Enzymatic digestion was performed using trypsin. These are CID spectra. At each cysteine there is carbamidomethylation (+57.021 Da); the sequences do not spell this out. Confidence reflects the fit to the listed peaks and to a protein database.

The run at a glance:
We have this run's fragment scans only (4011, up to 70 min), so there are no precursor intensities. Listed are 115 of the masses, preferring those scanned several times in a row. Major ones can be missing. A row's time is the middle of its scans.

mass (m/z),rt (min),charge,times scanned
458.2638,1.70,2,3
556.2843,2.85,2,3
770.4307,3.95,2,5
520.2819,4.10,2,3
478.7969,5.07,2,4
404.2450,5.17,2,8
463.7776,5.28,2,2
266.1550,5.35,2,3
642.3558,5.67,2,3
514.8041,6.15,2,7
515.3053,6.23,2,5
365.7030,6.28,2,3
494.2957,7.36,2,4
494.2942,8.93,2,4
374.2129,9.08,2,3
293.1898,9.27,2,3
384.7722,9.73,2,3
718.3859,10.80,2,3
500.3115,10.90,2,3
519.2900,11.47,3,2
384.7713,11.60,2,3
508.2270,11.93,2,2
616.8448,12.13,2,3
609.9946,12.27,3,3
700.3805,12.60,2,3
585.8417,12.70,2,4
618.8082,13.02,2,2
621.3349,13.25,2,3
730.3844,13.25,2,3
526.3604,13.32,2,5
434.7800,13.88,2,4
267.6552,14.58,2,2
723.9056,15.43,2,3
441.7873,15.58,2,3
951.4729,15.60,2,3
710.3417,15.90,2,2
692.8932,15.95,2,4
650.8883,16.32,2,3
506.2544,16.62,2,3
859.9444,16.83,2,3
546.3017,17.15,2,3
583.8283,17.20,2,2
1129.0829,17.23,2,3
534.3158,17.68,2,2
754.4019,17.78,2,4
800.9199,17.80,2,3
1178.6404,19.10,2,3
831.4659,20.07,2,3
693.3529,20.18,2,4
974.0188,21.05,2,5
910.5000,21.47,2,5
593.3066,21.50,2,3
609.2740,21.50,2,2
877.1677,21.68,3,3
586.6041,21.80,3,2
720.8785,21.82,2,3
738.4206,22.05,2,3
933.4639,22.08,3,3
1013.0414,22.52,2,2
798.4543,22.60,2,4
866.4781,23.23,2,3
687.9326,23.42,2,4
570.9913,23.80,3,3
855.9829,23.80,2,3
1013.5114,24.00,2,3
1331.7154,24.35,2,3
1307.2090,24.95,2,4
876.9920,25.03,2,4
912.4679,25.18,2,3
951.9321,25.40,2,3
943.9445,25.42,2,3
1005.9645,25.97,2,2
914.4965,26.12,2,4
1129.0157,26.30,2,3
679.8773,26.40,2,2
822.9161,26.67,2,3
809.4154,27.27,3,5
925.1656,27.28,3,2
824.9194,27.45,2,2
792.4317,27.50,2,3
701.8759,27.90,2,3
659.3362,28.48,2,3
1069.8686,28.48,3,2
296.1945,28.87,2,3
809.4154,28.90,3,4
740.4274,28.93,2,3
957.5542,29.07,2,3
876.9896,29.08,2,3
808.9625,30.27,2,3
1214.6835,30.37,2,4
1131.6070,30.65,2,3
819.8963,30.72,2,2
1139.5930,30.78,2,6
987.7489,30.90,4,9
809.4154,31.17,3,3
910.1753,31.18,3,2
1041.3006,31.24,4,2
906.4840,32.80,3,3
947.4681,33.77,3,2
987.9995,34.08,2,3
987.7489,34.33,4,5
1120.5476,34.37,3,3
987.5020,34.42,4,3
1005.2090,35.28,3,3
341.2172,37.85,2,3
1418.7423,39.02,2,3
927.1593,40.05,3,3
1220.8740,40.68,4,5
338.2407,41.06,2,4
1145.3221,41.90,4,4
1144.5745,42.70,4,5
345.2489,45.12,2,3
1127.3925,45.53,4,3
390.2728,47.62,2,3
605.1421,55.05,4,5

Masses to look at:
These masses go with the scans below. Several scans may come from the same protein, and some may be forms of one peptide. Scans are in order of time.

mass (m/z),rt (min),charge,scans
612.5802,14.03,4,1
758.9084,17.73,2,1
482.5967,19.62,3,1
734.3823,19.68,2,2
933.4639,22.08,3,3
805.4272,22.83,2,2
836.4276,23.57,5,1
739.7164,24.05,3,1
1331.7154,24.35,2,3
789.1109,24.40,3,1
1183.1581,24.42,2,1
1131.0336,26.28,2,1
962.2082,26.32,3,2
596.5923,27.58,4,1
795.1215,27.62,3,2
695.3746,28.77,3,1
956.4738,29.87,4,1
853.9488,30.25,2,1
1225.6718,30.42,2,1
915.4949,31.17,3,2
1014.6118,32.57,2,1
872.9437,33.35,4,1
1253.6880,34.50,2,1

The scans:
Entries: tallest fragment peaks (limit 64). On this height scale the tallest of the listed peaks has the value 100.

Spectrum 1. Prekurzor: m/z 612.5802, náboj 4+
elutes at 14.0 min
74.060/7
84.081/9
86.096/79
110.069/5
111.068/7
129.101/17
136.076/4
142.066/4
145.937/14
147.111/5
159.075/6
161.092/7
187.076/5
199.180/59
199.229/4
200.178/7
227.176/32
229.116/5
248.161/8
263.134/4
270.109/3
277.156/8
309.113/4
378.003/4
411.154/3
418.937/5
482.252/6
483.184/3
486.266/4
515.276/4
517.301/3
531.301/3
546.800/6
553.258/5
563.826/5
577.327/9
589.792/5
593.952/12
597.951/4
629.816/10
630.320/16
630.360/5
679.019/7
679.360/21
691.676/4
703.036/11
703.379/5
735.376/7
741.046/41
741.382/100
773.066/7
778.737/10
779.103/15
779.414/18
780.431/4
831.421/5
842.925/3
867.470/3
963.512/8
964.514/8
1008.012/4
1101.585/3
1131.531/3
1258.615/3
Best match: IIDATSSGPKEEKKPSLYENIK (0.90)
Assigned peaks: y1²⁺ = 74.060, immonium K-NH3 = 84.081, immonium L/I = 86.096, y1-H2O = 129.101, immonium Y = 136.076, y1 = 147.111, a2 = 199.180, b2 = 227.176, int(ID) = 229.116, y8²⁺ = 482.252, int(KEEK) = 515.276, y18³⁺ = 679.019, y20³⁺ = 741.046, y20³⁺ iso1 = 741.382, y21³⁺ = 778.737, y6 = 779.414, y8 = 963.512, b18-NH3²⁺ = 964.514

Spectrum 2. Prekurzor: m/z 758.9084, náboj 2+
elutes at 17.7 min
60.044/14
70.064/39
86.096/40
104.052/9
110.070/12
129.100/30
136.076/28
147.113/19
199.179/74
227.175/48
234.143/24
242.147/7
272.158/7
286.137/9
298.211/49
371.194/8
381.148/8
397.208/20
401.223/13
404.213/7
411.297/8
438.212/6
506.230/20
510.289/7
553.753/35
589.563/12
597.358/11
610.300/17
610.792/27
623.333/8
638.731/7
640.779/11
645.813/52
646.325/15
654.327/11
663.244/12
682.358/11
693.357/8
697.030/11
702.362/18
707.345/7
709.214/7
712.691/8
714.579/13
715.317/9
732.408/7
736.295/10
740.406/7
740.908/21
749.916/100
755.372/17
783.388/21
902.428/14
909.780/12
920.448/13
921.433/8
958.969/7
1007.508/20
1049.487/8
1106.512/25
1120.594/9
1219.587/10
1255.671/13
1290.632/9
Best match: LIALGEHTGDLYSK (0.90)
Assigned peaks: immonium S = 60.044, immonium L/I = 86.096, immonium H = 110.070, y1-H2O = 129.100, immonium Y = 136.076, y1 = 147.113, a2 = 199.179, b2 = 227.175, y2 = 234.143, int(ALG) = 242.147, int(GDL) = 286.137, b3 = 298.211, int(ALGE) = 371.194, y3 = 397.208, b4 = 411.297, y4 = 510.289, y10²⁺ = 553.753, b6 = 597.358, y11²⁺ = 610.300, y12²⁺ = 645.813, y13-H2O²⁺ = 693.357, y13²⁺ = 702.362, y7 = 783.388, y8-H2O = 902.428, y8 = 920.448, b10 = 1007.508, y9 = 1049.487, y10 = 1106.512, b11 = 1120.594, y11 = 1219.587, y12 = 1290.632

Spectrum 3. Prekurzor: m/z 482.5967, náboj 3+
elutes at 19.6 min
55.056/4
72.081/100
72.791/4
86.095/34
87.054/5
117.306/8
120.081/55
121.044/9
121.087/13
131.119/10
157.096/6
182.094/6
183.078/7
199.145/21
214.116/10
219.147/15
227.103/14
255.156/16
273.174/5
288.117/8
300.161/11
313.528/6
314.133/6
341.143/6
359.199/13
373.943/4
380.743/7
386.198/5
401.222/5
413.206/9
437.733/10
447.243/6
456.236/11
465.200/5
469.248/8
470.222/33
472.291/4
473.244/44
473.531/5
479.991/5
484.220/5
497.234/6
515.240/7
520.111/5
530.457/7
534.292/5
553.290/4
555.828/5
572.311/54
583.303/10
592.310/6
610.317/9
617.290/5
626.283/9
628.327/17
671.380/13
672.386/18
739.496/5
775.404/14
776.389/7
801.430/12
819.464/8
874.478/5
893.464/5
Best match: VGATGEIFVVNSPR (0.99)
Assigned peaks: immonium V = 72.081, immonium L/I = 86.095, immonium N = 87.054, immonium F = 120.081, b2 = 157.096, int(VN) = 214.116, int(TGE) = 288.117, y3 = 359.199, b5 = 386.198, y7-NH3²⁺ = 401.222, y4 = 473.244, b6-H2O = 497.234, b6 = 515.240, y5 = 572.311, b7-H2O = 610.317, b7 = 628.327, y6 = 671.380, b8 = 775.404, y7-NH3 = 801.430

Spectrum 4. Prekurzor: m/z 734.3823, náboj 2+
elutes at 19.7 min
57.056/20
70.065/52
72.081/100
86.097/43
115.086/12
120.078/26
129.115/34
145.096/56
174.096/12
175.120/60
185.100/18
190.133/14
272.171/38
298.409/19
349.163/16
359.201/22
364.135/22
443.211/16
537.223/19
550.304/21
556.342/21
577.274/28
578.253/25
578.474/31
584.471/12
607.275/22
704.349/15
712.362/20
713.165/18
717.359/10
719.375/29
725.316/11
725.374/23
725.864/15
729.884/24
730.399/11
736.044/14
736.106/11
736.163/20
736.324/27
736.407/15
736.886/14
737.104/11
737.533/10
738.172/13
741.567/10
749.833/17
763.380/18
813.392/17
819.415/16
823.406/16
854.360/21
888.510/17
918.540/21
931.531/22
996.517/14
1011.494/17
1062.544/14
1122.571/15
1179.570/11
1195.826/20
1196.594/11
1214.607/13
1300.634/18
Best match: not identified

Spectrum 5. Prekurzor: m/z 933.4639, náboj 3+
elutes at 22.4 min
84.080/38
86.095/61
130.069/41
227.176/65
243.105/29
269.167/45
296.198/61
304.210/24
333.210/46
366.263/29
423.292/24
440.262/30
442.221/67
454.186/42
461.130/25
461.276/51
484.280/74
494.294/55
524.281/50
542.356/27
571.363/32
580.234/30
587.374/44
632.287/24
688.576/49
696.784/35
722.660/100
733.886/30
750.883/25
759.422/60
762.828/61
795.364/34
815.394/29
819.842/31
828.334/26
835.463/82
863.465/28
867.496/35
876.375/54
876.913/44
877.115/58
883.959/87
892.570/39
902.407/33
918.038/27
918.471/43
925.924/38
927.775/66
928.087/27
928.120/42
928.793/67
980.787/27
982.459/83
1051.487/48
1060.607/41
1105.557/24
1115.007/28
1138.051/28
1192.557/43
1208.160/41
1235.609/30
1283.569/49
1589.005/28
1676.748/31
Best match: IIETLQHIVLN[Deamidated]NQQDFHDDVSYR (0.30) or IIETLQHIVLNN[Deamidated]QQDFHDDVSYR (0.25) or IIETLQHIVLNNQ[Deamidated]QDFHDDVSYR (0.25) or IIETLQHIVLNNQQ[Deamidated]DFHDDVSYR (0.10) or another sequence or form (0.10)
Assigned peaks for the first candidate: immonium L/I = 86.095, b2 = 227.176, y4 = 524.281, y11-NH3²⁺ = 696.784, b13²⁺ = 759.422, y13²⁺ = 819.842, b7 = 835.463, y14²⁺ = 876.375, y15²⁺ = 925.924, prec-NH3³⁺ = 927.775, y16²⁺ = 982.459, y18²⁺ = 1115.007, b19²⁺ = 1138.051

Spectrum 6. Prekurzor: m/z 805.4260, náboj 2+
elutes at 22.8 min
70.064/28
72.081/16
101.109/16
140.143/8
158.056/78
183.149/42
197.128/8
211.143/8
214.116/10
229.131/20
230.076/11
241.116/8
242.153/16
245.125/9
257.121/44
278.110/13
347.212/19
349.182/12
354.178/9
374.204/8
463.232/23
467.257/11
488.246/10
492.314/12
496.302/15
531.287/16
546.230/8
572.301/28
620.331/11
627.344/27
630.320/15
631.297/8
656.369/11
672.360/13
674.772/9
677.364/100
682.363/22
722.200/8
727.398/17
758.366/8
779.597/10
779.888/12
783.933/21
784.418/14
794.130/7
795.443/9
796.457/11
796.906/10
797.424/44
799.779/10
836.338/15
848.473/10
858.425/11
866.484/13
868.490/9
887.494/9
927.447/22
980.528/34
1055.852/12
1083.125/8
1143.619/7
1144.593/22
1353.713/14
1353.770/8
Best match: [Carbamyl]-NVPLYNAIGEHALR (0.90)
Assigned peaks: immonium P = 70.064, immonium V = 72.081, b1 = 158.056, int(PL-CO) = 183.149, int(VP) = 197.128, int(PL) = 211.143, a2 = 229.131, b2 = 257.121, b3 = 354.178, int(PLY) = 374.204, b4 = 467.257, int(PLYN) = 488.246, y4 = 496.302, y10²⁺ = 572.301, y11-NH3²⁺ = 620.331, b5 = 630.320, y12²⁺ = 677.364, y6 = 682.363, y7 = 795.443, prec-NH3²⁺ = 796.906, y8-H2O = 848.473, y8 = 866.484, y9 = 980.528, y12 = 1353.713

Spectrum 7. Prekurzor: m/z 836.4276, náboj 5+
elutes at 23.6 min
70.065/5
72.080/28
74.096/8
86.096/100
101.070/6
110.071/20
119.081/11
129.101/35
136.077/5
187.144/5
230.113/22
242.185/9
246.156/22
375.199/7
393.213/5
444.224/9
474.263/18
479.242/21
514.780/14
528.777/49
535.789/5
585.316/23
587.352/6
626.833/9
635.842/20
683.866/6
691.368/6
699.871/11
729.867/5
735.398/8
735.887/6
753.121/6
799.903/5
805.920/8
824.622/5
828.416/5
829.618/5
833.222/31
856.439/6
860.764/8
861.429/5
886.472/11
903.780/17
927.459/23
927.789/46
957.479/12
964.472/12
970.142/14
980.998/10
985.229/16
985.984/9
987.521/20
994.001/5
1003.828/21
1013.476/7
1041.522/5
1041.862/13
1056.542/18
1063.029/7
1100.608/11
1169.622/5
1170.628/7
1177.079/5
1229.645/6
Best match: IKYTHNEAVITQAEVEEVHQFTPFHEITGGNAIVEAR (0.99)
Assigned peaks: immonium P = 70.065, immonium V = 72.080, immonium L/I = 86.096, immonium Q = 101.070, immonium H = 110.071, immonium Y = 136.077, int(TQ) = 230.113, b2 = 242.185, y2 = 246.156, y3 = 375.199, int(KYT) = 393.213, y4 = 474.263, b8²⁺ = 479.242, b9²⁺ = 528.777, b10²⁺ = 585.316, y5 = 587.352, b11-H2O²⁺ = 626.833, b11²⁺ = 635.842, b12²⁺ = 699.871, b13²⁺ = 735.398, b14²⁺ = 799.903, y15²⁺ = 805.920, y16²⁺ = 856.439, y23³⁺ = 860.764, y9 = 886.472, y24³⁺ = 903.780, y25³⁺ = 927.459, y25³⁺ iso1 = 927.789, b8 = 957.479, y26³⁺ = 970.142, y10 = 987.521, y18²⁺ = 994.001, y27³⁺ = 1003.828, y28³⁺ = 1041.522, y28³⁺ iso1 = 1041.862, b9 = 1056.542, y11 = 1100.608, b10 = 1169.622, y12 = 1229.645

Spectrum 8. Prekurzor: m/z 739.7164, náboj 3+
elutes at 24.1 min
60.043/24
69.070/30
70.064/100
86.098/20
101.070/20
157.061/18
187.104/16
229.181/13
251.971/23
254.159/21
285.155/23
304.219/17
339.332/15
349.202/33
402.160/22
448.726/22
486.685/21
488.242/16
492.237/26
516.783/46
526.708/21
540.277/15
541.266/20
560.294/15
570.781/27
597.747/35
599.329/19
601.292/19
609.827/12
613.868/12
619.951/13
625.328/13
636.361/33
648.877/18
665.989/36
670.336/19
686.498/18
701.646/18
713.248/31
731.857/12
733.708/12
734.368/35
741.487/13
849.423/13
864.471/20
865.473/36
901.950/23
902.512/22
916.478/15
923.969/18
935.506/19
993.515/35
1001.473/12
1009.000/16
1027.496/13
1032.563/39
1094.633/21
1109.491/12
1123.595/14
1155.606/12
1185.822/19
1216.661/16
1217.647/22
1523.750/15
Best match: RPTPFPMSSPSPALDFWKR (0.90)
Protein: Chromosome 5 C1orf56 homolog (A0A9L0SLJ4)
Assigned peaks: immonium P = 70.064, immonium L/I = 86.098, b2 = 254.159, b8-H2O²⁺ = 448.726, b9-H2O²⁺ = 492.237, y8²⁺ = 516.783, int(PTPFP) = 540.277, b10-NH3²⁺ = 541.266, y9²⁺ = 560.294, b5 = 599.329, y4 = 636.361, prec-H2O³⁺ = 733.708, y5-NH3 = 734.368, y6 = 864.471, y7 = 935.506, b9 = 1001.473, y8 = 1032.563, y10 = 1216.661

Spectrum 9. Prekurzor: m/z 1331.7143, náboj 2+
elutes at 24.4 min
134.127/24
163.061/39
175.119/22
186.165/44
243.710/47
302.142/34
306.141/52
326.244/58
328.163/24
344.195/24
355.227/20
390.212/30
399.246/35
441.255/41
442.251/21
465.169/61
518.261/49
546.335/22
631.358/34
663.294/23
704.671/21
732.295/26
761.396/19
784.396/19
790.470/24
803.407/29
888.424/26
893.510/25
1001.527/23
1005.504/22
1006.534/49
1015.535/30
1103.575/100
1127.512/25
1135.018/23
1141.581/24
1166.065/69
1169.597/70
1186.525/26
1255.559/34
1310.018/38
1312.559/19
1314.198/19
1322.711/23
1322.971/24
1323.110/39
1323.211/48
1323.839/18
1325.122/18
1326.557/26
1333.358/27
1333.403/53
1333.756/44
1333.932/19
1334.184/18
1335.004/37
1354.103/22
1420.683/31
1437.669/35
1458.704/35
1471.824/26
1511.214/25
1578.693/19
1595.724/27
Best match: IVLMPVHTDADIDKIQLEIQAGSR (0.90)
Assigned peaks: y1 = 175.119, y3-NH3 = 302.142, b3 = 326.244, y4 = 390.212, int(VLMP) = 441.255, y5 = 518.261, y6 = 631.358, b7 = 790.470, y9 = 1001.527, y18²⁺ = 1005.504, b9 = 1006.534, y20²⁺ = 1103.575, prec-H2O²⁺ = 1322.711, prec-NH3²⁺ = 1323.211

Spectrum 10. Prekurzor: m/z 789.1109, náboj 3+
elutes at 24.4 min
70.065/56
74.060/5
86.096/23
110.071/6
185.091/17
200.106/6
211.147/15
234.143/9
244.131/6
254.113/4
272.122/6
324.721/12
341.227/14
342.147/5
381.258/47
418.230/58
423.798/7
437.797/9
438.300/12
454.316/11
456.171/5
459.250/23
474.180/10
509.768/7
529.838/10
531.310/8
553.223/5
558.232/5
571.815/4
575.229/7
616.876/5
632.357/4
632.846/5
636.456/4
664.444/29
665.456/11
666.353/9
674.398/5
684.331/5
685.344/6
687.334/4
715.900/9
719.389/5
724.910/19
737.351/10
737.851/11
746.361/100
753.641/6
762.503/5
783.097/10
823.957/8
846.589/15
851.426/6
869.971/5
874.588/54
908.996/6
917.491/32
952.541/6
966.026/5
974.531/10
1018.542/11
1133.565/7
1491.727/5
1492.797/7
Best match: AIRLPLPLPSSSDTPTSTLPSSK (0.90)
Assigned peaks: immonium P = 70.065, y1²⁺ = 74.060, immonium L/I = 86.096, int(PS) = 185.091, y2 = 234.143, int(PSS-H2O) = 254.113, int(PSS) = 272.122, b3 = 341.227, b7²⁺ = 381.258, y4 = 418.230, b8²⁺ = 437.797, b4 = 454.316, y9²⁺ = 459.250, int(PSSSD) = 474.180, y10²⁺ = 509.768, b10²⁺ = 529.838, y5 = 531.310, int(PSSSDT) = 575.229, b12²⁺ = 616.876, y6 = 632.357, a6 = 636.456, b6 = 664.444, b13²⁺ = 674.398, b14-H2O²⁺ = 715.900, y7 = 719.389, b14²⁺ = 724.910, y15-H2O²⁺ = 737.351, y15-NH3²⁺ = 737.851, y15²⁺ = 746.361, prec-H2O³⁺ = 783.097, b16²⁺ = 823.957, a8 = 846.589, y17²⁺ = 851.426, b8 = 874.588, b18-H2O²⁺ = 908.996, y9 = 917.491, b19-NH3²⁺ = 966.026, b19²⁺ = 974.531, y10 = 1018.542, y11 = 1133.565, y15 = 1491.727

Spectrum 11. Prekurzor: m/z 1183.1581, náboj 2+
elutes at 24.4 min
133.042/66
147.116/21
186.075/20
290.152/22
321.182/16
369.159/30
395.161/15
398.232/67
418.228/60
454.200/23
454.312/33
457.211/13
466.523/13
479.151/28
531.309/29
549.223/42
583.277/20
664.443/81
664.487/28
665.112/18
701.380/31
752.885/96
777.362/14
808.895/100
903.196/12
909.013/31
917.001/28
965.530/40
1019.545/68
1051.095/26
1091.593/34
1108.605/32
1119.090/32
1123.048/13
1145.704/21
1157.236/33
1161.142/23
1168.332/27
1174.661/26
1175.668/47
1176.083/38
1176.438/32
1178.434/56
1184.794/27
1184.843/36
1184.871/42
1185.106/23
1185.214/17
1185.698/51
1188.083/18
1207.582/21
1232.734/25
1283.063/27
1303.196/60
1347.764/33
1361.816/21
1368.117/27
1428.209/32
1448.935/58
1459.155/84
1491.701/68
The same neutral mass as scan 10, at another charge and at about the same time. Shared peaks include that scan's b4, b6, y4, y5 and y15.
Best match: AIRLPLPLPSSSDTPTSTLPSSK (0.90)
Assigned peaks: y3 = 321.182, y4 = 418.228, b4 = 454.312, y5 = 531.309, b6 = 664.443, y7-H2O = 701.380, b19-H2O²⁺ = 965.530, b11 = 1145.704, prec-NH3²⁺ = 1174.661, b12 = 1232.734, b13 = 1347.764, y15 = 1491.701

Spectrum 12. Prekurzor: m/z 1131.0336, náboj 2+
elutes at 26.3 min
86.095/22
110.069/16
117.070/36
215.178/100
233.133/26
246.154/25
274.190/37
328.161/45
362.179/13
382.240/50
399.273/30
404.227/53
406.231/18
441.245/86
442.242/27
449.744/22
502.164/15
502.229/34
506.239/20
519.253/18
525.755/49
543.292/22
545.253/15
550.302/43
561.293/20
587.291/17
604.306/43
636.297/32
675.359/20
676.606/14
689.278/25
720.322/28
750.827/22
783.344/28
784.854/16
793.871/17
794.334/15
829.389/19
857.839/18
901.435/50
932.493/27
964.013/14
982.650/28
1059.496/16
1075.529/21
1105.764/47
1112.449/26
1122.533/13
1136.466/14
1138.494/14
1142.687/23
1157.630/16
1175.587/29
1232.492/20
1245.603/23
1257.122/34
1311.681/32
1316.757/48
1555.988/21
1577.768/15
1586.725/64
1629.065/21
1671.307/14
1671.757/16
Best match: [Carbamyl]-IGNIYAPEDCPDLCVNIVR (0.40) or another sequence or form (0.60)
Assigned peaks: immonium L/I = 86.095, y2 = 274.190, b3 = 328.161, b4 = 441.245, int(PEDC) = 502.164, y9²⁺ = 543.292, b5-NH3 = 587.291, b5 = 604.306, b6 = 675.359, y13-H2O²⁺ = 784.854, y13²⁺ = 793.871, y14²⁺ = 829.389, b8 = 901.435, prec-NH3²⁺ = 1122.533, y10 = 1245.603, y13 = 1586.725

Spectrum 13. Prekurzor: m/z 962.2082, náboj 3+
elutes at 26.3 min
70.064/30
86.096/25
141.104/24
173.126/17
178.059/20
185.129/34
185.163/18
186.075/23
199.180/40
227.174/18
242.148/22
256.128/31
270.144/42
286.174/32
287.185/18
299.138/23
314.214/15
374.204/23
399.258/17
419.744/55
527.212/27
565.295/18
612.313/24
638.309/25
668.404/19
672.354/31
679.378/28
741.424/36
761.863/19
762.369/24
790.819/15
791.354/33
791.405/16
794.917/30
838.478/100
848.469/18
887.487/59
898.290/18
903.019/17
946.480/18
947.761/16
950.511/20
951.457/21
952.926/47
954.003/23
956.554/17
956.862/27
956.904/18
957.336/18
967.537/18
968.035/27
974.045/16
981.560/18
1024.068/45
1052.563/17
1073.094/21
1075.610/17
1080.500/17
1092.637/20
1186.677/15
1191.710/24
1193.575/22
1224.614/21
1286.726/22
Best match: LLSISNTLHLVSPAKTEEIPPLIENR (0.90)
Assigned peaks: immonium P = 70.064, immonium L/I = 86.096, a2 = 199.180, b2 = 227.174, int(SPA) = 256.128, b3 = 314.214, y7²⁺ = 419.744, y6 = 741.424, y7 = 838.478, b17²⁺ = 903.019, b18²⁺ = 967.537, b18²⁺ iso1 = 968.035, b19²⁺ = 1024.068, b10-NH3 = 1075.610, b10 = 1092.637, b11 = 1191.710

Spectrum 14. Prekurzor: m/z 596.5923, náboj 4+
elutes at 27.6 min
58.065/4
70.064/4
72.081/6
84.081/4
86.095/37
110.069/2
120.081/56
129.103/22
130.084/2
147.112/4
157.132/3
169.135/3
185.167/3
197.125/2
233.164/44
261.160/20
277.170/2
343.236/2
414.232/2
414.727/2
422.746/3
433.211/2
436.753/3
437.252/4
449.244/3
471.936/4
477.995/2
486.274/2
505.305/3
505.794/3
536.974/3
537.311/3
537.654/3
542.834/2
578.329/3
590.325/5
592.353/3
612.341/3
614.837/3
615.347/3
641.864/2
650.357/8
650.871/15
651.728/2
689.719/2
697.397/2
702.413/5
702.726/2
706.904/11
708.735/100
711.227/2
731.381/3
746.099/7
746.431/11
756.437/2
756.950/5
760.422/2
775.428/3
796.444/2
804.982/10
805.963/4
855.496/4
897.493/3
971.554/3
Best match: FLGDIKTPVLAAFLHGISNNKK (0.99)
Assigned peaks: immonium P = 70.064, immonium V = 72.081, immonium K-NH3 = 84.081, immonium L/I = 86.095, immonium H = 110.069, immonium F = 120.081, y1-H2O = 129.103, y1-NH3 = 130.084, y1 = 147.112, a2 = 233.164, b2 = 261.160, int(IKT) = 343.236, int(GDIK) = 414.232, b4 = 433.211, b8²⁺ = 436.753, b8²⁺ iso1 = 437.252, y8²⁺ = 449.244, b9²⁺ = 486.274, y9²⁺ = 505.794, y15³⁺ = 536.974, y15³⁺ iso1 = 537.311, b10²⁺ = 542.834, y5 = 590.325, y11²⁺ = 614.837, y12²⁺ = 650.357, y13²⁺ = 706.904, y21³⁺ = 746.099, b21³⁺ = 746.431, y14²⁺ = 756.437, y7 = 760.422, b7 = 775.428, y15-NH3²⁺ = 796.444, y16²⁺ = 855.496, y8 = 897.493, b9 = 971.554

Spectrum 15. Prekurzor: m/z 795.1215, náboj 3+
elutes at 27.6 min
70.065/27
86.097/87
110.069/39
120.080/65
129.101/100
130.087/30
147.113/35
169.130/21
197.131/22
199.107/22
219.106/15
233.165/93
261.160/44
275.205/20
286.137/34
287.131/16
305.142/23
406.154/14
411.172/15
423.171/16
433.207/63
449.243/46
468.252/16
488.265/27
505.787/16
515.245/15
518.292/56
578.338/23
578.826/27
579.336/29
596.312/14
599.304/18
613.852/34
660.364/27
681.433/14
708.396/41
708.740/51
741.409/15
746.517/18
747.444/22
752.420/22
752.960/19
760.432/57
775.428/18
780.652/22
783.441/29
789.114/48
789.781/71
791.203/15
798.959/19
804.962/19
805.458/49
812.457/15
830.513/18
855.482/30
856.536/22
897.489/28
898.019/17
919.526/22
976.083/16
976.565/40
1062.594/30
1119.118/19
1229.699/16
The same neutral mass as scan 14, in a different charge state and at about the same time. Recurring here: that scan's b4, b7, y1, y7, y8, y8²⁺, y9²⁺ and y16²⁺.
Best match: FLGDIKTPVLAAFLHGISNNKK (0.99)
Assigned peaks: immonium P = 70.065, immonium L/I = 86.097, immonium H = 110.069, immonium F = 120.080, y1-H2O = 129.101, y1-NH3 = 130.087, y1 = 147.113, int(TP) = 199.107, a2 = 233.165, b2 = 261.160, y2 = 275.205, int(LGD) = 286.137, b4 = 433.207, y8²⁺ = 449.243, y9²⁺ = 505.787, b11²⁺ = 578.338, y10²⁺ = 579.336, b12²⁺ = 613.852, y20³⁺ = 708.396, y14-H2O²⁺ = 747.444, y7 = 760.432, b7 = 775.428, prec-H2O³⁺ = 789.114, y15²⁺ = 804.962, b15²⁺ = 812.457, y16²⁺ = 855.482, y8 = 897.489, y17²⁺ = 919.526, y18²⁺ = 976.083, b21²⁺ = 1119.118

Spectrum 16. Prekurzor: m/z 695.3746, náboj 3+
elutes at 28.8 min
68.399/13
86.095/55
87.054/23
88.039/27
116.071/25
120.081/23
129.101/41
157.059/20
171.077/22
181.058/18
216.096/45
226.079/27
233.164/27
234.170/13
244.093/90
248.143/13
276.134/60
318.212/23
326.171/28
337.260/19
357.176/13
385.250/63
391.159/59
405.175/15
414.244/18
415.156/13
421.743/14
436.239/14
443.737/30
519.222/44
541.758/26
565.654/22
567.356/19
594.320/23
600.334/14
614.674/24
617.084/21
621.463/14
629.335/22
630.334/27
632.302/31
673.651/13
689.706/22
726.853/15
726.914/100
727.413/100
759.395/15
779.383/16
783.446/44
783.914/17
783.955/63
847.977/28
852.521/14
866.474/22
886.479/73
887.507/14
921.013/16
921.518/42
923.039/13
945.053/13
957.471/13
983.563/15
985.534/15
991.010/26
Best match: NEFQIPDLKIPEFQLPR (0.99)
Assigned peaks: immonium L/I = 86.095, a1 = 87.054, immonium D = 88.039, immonium F = 120.081, a2 = 216.096, b2-H2O = 226.079, b2 = 244.093, int(FQ) = 276.134, int(IPD) = 326.171, y3 = 385.250, b3 = 391.159, int(EFQ) = 405.175, y7²⁺ = 443.737, b4 = 519.222, b5 = 632.302, prec-NH3³⁺ = 689.706, y12²⁺ = 726.914, y12²⁺ iso1 = 727.413, y13²⁺ = 783.446, y13²⁺ iso1 = 783.955, y7 = 886.479, y15²⁺ = 921.013, b8 = 957.471, y16²⁺ = 985.534

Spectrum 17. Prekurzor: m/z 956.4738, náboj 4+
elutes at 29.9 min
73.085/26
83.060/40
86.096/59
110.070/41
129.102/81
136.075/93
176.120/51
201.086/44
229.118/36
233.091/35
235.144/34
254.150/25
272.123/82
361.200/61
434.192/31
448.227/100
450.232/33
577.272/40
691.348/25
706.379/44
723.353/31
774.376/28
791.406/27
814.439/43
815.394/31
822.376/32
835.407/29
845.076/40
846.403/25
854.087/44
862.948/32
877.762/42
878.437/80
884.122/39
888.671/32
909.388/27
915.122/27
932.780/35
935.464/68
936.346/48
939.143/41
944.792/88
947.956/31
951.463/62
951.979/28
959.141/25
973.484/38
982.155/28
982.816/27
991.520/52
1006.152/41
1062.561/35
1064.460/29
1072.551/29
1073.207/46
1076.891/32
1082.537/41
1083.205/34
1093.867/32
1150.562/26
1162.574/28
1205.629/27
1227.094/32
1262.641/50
Best match: AEKSEEYAEQLHVQ[Deamidated]LADKDLYVAEALSTLESWR (0.20) or AEKSEEYAEQ[Deamidated]LHVQLADKDLYVAEALSTLESWR (0.20) or AEKSEEYAEQLHVQLADKDLYVAEALSTLESWR selected as M+1 (0.10) or another sequence or form (0.50)
Protein: Outer dense fiber protein 2 (ODF2, A0A3Q2H439), if the peptide is right
Assigned peaks for the first candidate: immonium L/I = 86.096, immonium H = 110.070, immonium Y = 136.075, b2 = 201.086, int(AEA) = 272.123, y2 = 361.200, y3 = 448.227, y4 = 577.272, y6-NH3 = 774.376, y6 = 791.406, b14²⁺ = 822.376, y7 = 878.437, b25³⁺ = 944.792, prec-H2O⁴⁺ = 951.979, y8 = 991.520, y9 = 1062.561, y11 = 1262.641

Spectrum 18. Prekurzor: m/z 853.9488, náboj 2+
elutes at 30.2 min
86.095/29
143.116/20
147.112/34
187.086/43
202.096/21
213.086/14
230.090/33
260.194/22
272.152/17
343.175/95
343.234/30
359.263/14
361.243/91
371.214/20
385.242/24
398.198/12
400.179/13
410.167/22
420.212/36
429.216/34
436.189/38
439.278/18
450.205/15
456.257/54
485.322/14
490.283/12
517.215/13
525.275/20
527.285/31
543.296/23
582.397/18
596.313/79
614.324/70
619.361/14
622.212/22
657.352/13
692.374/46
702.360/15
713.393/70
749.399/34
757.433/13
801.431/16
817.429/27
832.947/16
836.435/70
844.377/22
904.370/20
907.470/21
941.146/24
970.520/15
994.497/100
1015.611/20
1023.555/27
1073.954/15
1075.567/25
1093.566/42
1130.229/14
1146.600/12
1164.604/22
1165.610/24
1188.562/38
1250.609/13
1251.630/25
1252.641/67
Best match: [Carbamyl]-WLLSAVSASGTTETLK (0.90)
Assigned peaks: immonium L/I = 86.095, y1 = 147.112, a1 = 202.096, b1 = 230.090, y2 = 260.194, b2 = 343.175, y3-H2O = 343.234, y3 = 361.243, int(LLSA) = 385.242, b3 = 456.257, y4 = 490.283, b4-H2O = 525.275, b4 = 543.296, b5-H2O = 596.313, b5 = 614.324, y6 = 692.374, b6 = 713.393, y7 = 749.399, y8 = 836.435, y9 = 907.470, y10 = 994.497, y11-H2O = 1075.567, y11 = 1093.566, y12-H2O = 1146.600, y12 = 1164.604, y12 iso1 = 1165.610, y13 = 1251.630

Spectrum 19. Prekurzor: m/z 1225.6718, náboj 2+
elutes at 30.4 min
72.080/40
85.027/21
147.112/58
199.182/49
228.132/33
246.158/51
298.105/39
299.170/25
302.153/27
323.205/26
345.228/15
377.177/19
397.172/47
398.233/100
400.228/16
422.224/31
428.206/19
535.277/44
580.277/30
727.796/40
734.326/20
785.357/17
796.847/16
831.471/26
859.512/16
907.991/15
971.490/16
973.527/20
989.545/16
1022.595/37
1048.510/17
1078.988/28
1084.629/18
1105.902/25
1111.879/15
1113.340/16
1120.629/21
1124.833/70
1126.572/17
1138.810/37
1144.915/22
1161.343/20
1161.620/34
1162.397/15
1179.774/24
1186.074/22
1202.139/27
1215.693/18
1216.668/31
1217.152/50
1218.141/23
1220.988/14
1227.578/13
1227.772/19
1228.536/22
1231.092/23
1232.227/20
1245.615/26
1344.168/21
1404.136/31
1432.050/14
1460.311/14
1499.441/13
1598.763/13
Best match: none found

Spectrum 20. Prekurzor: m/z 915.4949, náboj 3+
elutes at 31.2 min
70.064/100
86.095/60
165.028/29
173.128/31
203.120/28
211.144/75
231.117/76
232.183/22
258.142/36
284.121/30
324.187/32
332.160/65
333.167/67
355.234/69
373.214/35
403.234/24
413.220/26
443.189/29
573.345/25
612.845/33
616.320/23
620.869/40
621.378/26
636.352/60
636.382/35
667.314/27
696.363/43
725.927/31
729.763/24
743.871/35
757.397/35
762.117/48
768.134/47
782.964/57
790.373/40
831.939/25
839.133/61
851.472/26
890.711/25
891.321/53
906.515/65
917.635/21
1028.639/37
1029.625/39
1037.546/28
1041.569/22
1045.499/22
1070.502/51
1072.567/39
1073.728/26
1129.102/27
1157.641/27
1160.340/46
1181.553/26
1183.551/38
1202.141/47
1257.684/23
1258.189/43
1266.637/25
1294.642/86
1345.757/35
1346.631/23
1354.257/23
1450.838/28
Best match: none found

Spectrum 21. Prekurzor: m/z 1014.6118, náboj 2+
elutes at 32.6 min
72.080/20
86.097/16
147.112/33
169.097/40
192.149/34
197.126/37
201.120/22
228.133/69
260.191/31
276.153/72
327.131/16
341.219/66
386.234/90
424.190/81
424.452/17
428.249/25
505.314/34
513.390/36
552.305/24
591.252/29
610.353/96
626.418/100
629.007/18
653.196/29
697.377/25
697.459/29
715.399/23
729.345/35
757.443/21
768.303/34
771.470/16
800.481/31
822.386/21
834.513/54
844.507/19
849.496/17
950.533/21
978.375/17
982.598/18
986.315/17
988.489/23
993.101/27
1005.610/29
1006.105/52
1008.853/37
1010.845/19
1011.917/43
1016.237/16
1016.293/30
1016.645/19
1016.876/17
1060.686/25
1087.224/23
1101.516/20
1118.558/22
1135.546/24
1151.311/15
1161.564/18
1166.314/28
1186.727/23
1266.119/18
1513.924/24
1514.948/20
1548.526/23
Best match: [Carbamyl]-ALLSSLSGPVLLHAPVVALK (0.90)
Protein: L-amino-acid oxidase (IL4I1, A0A5F5PJ15)
Assigned peaks: immonium V = 72.080, immonium L/I = 86.097, y1 = 147.112, b2 = 228.133, b3 = 341.219, b4 = 428.249, b6-H2O = 610.353, y6 = 626.418, b7-H2O = 697.377, y7 = 697.459, b7 = 715.399, y8 = 834.513, y17²⁺ = 844.507, b17²⁺ = 849.496, b10-H2O = 950.533, prec-H2O²⁺ = 1005.610, prec-NH3²⁺ = 1006.105, y10 = 1060.686, y15 = 1513.924

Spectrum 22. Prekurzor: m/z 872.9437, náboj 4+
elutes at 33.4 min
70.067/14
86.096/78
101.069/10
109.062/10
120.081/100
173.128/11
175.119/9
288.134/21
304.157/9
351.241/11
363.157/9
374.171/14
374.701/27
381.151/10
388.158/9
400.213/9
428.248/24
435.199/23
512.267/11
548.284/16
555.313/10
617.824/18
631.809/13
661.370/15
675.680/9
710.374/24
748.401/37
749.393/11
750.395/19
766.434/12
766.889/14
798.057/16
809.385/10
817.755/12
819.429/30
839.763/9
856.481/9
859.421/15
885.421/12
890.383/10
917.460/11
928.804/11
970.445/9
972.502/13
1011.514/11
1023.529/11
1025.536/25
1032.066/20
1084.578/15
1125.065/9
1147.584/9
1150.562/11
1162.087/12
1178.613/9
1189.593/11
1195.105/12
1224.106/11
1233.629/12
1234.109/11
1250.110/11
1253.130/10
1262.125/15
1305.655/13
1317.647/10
Best match: KLADLCTGLQGFLIFHSFGGGTGSGFASLLMER selected as M+1 (0.80) or KLADLCTGLQ[Deamidated]GFLIFHSFGGGTGSGFASLLMER (0.10)
Protein: Tubulin alpha chain (LOC100072403, A0A3Q2HH45)
Assigned peaks for the first candidate: immonium L/I = 86.096, immonium Q = 101.069, immonium F = 120.081, y1 = 175.119, y2 = 304.157, int(LME) = 374.171, y6²⁺ = 374.701, b4 = 428.248, y3 = 435.199, y9²⁺ = 512.267, y4 = 548.284, y5 = 661.370, y6 = 748.401, y7 = 819.429, b8 = 859.421, y19-H2O²⁺ = 970.445, b9 = 972.502, y9 = 1023.529, y11-NH3 = 1150.562, b23²⁺ = 1189.593, b24-H2O²⁺ = 1224.106, y24-NH3²⁺ = 1250.110, b25-NH3²⁺ = 1253.130

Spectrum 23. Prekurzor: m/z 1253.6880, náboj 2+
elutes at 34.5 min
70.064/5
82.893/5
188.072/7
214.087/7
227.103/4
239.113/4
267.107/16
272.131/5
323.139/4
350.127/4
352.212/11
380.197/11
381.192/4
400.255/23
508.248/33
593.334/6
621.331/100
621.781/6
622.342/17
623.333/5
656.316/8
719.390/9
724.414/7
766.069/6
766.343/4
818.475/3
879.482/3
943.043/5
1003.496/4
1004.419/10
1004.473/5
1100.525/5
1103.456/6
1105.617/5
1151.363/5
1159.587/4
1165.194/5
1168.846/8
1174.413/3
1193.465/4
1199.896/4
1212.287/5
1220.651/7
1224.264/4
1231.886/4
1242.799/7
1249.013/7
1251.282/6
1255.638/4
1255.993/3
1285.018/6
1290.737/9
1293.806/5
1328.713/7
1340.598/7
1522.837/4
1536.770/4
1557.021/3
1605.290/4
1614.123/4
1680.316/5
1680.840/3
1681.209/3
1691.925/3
Best match: unidentified

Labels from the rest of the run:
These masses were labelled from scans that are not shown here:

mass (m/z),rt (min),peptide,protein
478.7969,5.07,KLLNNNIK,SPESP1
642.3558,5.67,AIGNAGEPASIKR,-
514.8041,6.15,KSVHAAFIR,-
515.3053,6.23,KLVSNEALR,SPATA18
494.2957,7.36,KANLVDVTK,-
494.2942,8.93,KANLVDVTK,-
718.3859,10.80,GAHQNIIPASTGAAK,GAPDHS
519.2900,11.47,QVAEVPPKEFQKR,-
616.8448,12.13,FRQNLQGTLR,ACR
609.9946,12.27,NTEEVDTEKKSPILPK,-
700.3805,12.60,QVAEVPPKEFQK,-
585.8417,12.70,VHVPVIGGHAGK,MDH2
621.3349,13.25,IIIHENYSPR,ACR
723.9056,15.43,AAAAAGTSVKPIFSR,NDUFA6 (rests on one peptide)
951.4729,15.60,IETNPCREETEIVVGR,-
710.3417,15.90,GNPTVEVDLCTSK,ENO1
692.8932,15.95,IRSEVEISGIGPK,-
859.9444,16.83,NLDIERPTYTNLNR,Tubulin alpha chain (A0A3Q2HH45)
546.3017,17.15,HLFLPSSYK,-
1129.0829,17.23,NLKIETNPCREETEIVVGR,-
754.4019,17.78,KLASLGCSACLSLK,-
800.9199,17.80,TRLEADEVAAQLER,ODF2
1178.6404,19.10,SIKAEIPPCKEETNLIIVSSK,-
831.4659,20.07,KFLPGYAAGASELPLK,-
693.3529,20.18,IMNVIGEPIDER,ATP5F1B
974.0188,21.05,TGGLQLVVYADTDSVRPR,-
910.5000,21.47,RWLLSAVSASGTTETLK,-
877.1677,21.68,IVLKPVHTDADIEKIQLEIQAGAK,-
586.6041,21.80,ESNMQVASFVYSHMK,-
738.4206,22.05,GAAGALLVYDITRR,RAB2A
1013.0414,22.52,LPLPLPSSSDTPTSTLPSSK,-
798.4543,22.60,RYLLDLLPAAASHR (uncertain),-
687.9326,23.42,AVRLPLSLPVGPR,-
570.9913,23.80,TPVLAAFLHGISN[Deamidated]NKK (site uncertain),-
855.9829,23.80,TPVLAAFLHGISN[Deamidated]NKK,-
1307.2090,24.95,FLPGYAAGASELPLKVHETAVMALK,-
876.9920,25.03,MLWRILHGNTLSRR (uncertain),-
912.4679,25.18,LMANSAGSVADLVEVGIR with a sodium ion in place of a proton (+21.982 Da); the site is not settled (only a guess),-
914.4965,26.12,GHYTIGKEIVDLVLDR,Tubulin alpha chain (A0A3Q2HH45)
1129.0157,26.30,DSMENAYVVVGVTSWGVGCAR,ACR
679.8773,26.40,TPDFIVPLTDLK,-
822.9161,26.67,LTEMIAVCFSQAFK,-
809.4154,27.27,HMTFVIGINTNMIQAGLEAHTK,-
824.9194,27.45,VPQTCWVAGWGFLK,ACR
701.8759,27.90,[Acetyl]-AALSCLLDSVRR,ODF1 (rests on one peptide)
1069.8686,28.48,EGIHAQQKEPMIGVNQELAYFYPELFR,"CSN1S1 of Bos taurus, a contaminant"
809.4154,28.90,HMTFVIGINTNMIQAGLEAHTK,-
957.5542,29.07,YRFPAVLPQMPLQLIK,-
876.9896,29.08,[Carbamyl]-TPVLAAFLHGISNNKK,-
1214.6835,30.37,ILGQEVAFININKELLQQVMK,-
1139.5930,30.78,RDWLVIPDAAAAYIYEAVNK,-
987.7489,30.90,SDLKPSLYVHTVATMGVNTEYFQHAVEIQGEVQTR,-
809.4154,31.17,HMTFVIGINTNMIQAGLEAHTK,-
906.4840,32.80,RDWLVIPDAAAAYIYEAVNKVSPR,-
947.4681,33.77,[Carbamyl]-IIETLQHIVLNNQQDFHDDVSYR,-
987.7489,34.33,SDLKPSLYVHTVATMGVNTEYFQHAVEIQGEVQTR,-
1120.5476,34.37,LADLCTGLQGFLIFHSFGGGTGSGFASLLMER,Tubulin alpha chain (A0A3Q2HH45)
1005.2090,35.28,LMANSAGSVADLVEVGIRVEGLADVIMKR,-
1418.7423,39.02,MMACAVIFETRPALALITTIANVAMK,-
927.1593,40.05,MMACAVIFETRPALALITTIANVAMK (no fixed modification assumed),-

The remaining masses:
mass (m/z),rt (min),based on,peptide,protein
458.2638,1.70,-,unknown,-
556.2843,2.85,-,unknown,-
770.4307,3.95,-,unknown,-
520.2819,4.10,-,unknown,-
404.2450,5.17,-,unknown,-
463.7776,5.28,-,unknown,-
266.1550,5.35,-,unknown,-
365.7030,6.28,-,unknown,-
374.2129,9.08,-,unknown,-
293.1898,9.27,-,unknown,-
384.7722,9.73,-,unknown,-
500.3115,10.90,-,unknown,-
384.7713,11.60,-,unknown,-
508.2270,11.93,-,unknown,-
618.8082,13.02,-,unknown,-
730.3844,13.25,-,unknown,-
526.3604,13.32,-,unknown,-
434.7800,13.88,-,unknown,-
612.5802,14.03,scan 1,IIDATSSGPKEEKKPSLYENIK,-
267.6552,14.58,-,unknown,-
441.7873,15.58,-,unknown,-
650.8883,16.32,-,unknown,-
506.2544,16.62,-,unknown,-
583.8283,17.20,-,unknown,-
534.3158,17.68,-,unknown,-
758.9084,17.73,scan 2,LIALGEHTGDLYSK,-
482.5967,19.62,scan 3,VGATGEIFVVNSPR,-
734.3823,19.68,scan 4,unknown,-
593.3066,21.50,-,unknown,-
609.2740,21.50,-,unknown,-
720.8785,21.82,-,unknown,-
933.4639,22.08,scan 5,IIETLQHIVLN[Deamidated]NQQDFHDDVSYR (site uncertain),-
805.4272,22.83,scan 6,[Carbamyl]-NVPLYNAIGEHALR,-
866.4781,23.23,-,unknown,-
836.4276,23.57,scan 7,IKYTHNEAVITQAEVEEVHQFTPFHEITGGNAIVEAR,-
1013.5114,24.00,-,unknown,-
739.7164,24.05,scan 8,RPTPFPMSSPSPALDFWKR,Chromosome 5 C1orf56 homolog (A0A9L0SLJ4)
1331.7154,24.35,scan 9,IVLMPVHTDADIDKIQLEIQAGSR,-
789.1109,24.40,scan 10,AIRLPLPLPSSSDTPTSTLPSSK,-
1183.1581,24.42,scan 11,AIRLPLPLPSSSDTPTSTLPSSK,-
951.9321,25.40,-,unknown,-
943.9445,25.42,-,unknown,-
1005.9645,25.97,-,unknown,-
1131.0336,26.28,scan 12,[Carbamyl]-IGNIYAPEDCPDLCVNIVR (only a guess),-
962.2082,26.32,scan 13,LLSISNTLHLVSPAKTEEIPPLIENR,-
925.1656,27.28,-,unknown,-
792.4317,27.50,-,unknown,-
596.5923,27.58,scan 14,FLGDIKTPVLAAFLHGISNNKK,-
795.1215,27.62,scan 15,FLGDIKTPVLAAFLHGISNNKK,-
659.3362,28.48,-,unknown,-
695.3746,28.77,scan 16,NEFQIPDLKIPEFQLPR,-
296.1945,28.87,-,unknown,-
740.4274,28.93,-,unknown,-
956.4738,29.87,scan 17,AEKSEEYAEQLHVQ[Deamidated]LADKDLYVAEALSTLESWR (only a guess),"ODF2, if the peptide is right"
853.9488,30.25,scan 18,[Carbamyl]-WLLSAVSASGTTETLK,-
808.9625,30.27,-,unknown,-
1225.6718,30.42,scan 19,unknown,-
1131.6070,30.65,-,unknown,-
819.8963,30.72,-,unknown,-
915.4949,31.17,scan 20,unknown,-
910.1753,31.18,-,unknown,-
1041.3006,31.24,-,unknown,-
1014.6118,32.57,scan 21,[Carbamyl]-ALLSSLSGPVLLHAPVVALK,IL4I1
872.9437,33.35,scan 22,KLADLCTGLQGFLIFHSFGGGTGSGFASLLMER selected as M+1 (uncertain),Tubulin alpha chain (A0A3Q2HH45)
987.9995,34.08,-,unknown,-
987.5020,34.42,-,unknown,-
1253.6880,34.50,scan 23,unknown,-
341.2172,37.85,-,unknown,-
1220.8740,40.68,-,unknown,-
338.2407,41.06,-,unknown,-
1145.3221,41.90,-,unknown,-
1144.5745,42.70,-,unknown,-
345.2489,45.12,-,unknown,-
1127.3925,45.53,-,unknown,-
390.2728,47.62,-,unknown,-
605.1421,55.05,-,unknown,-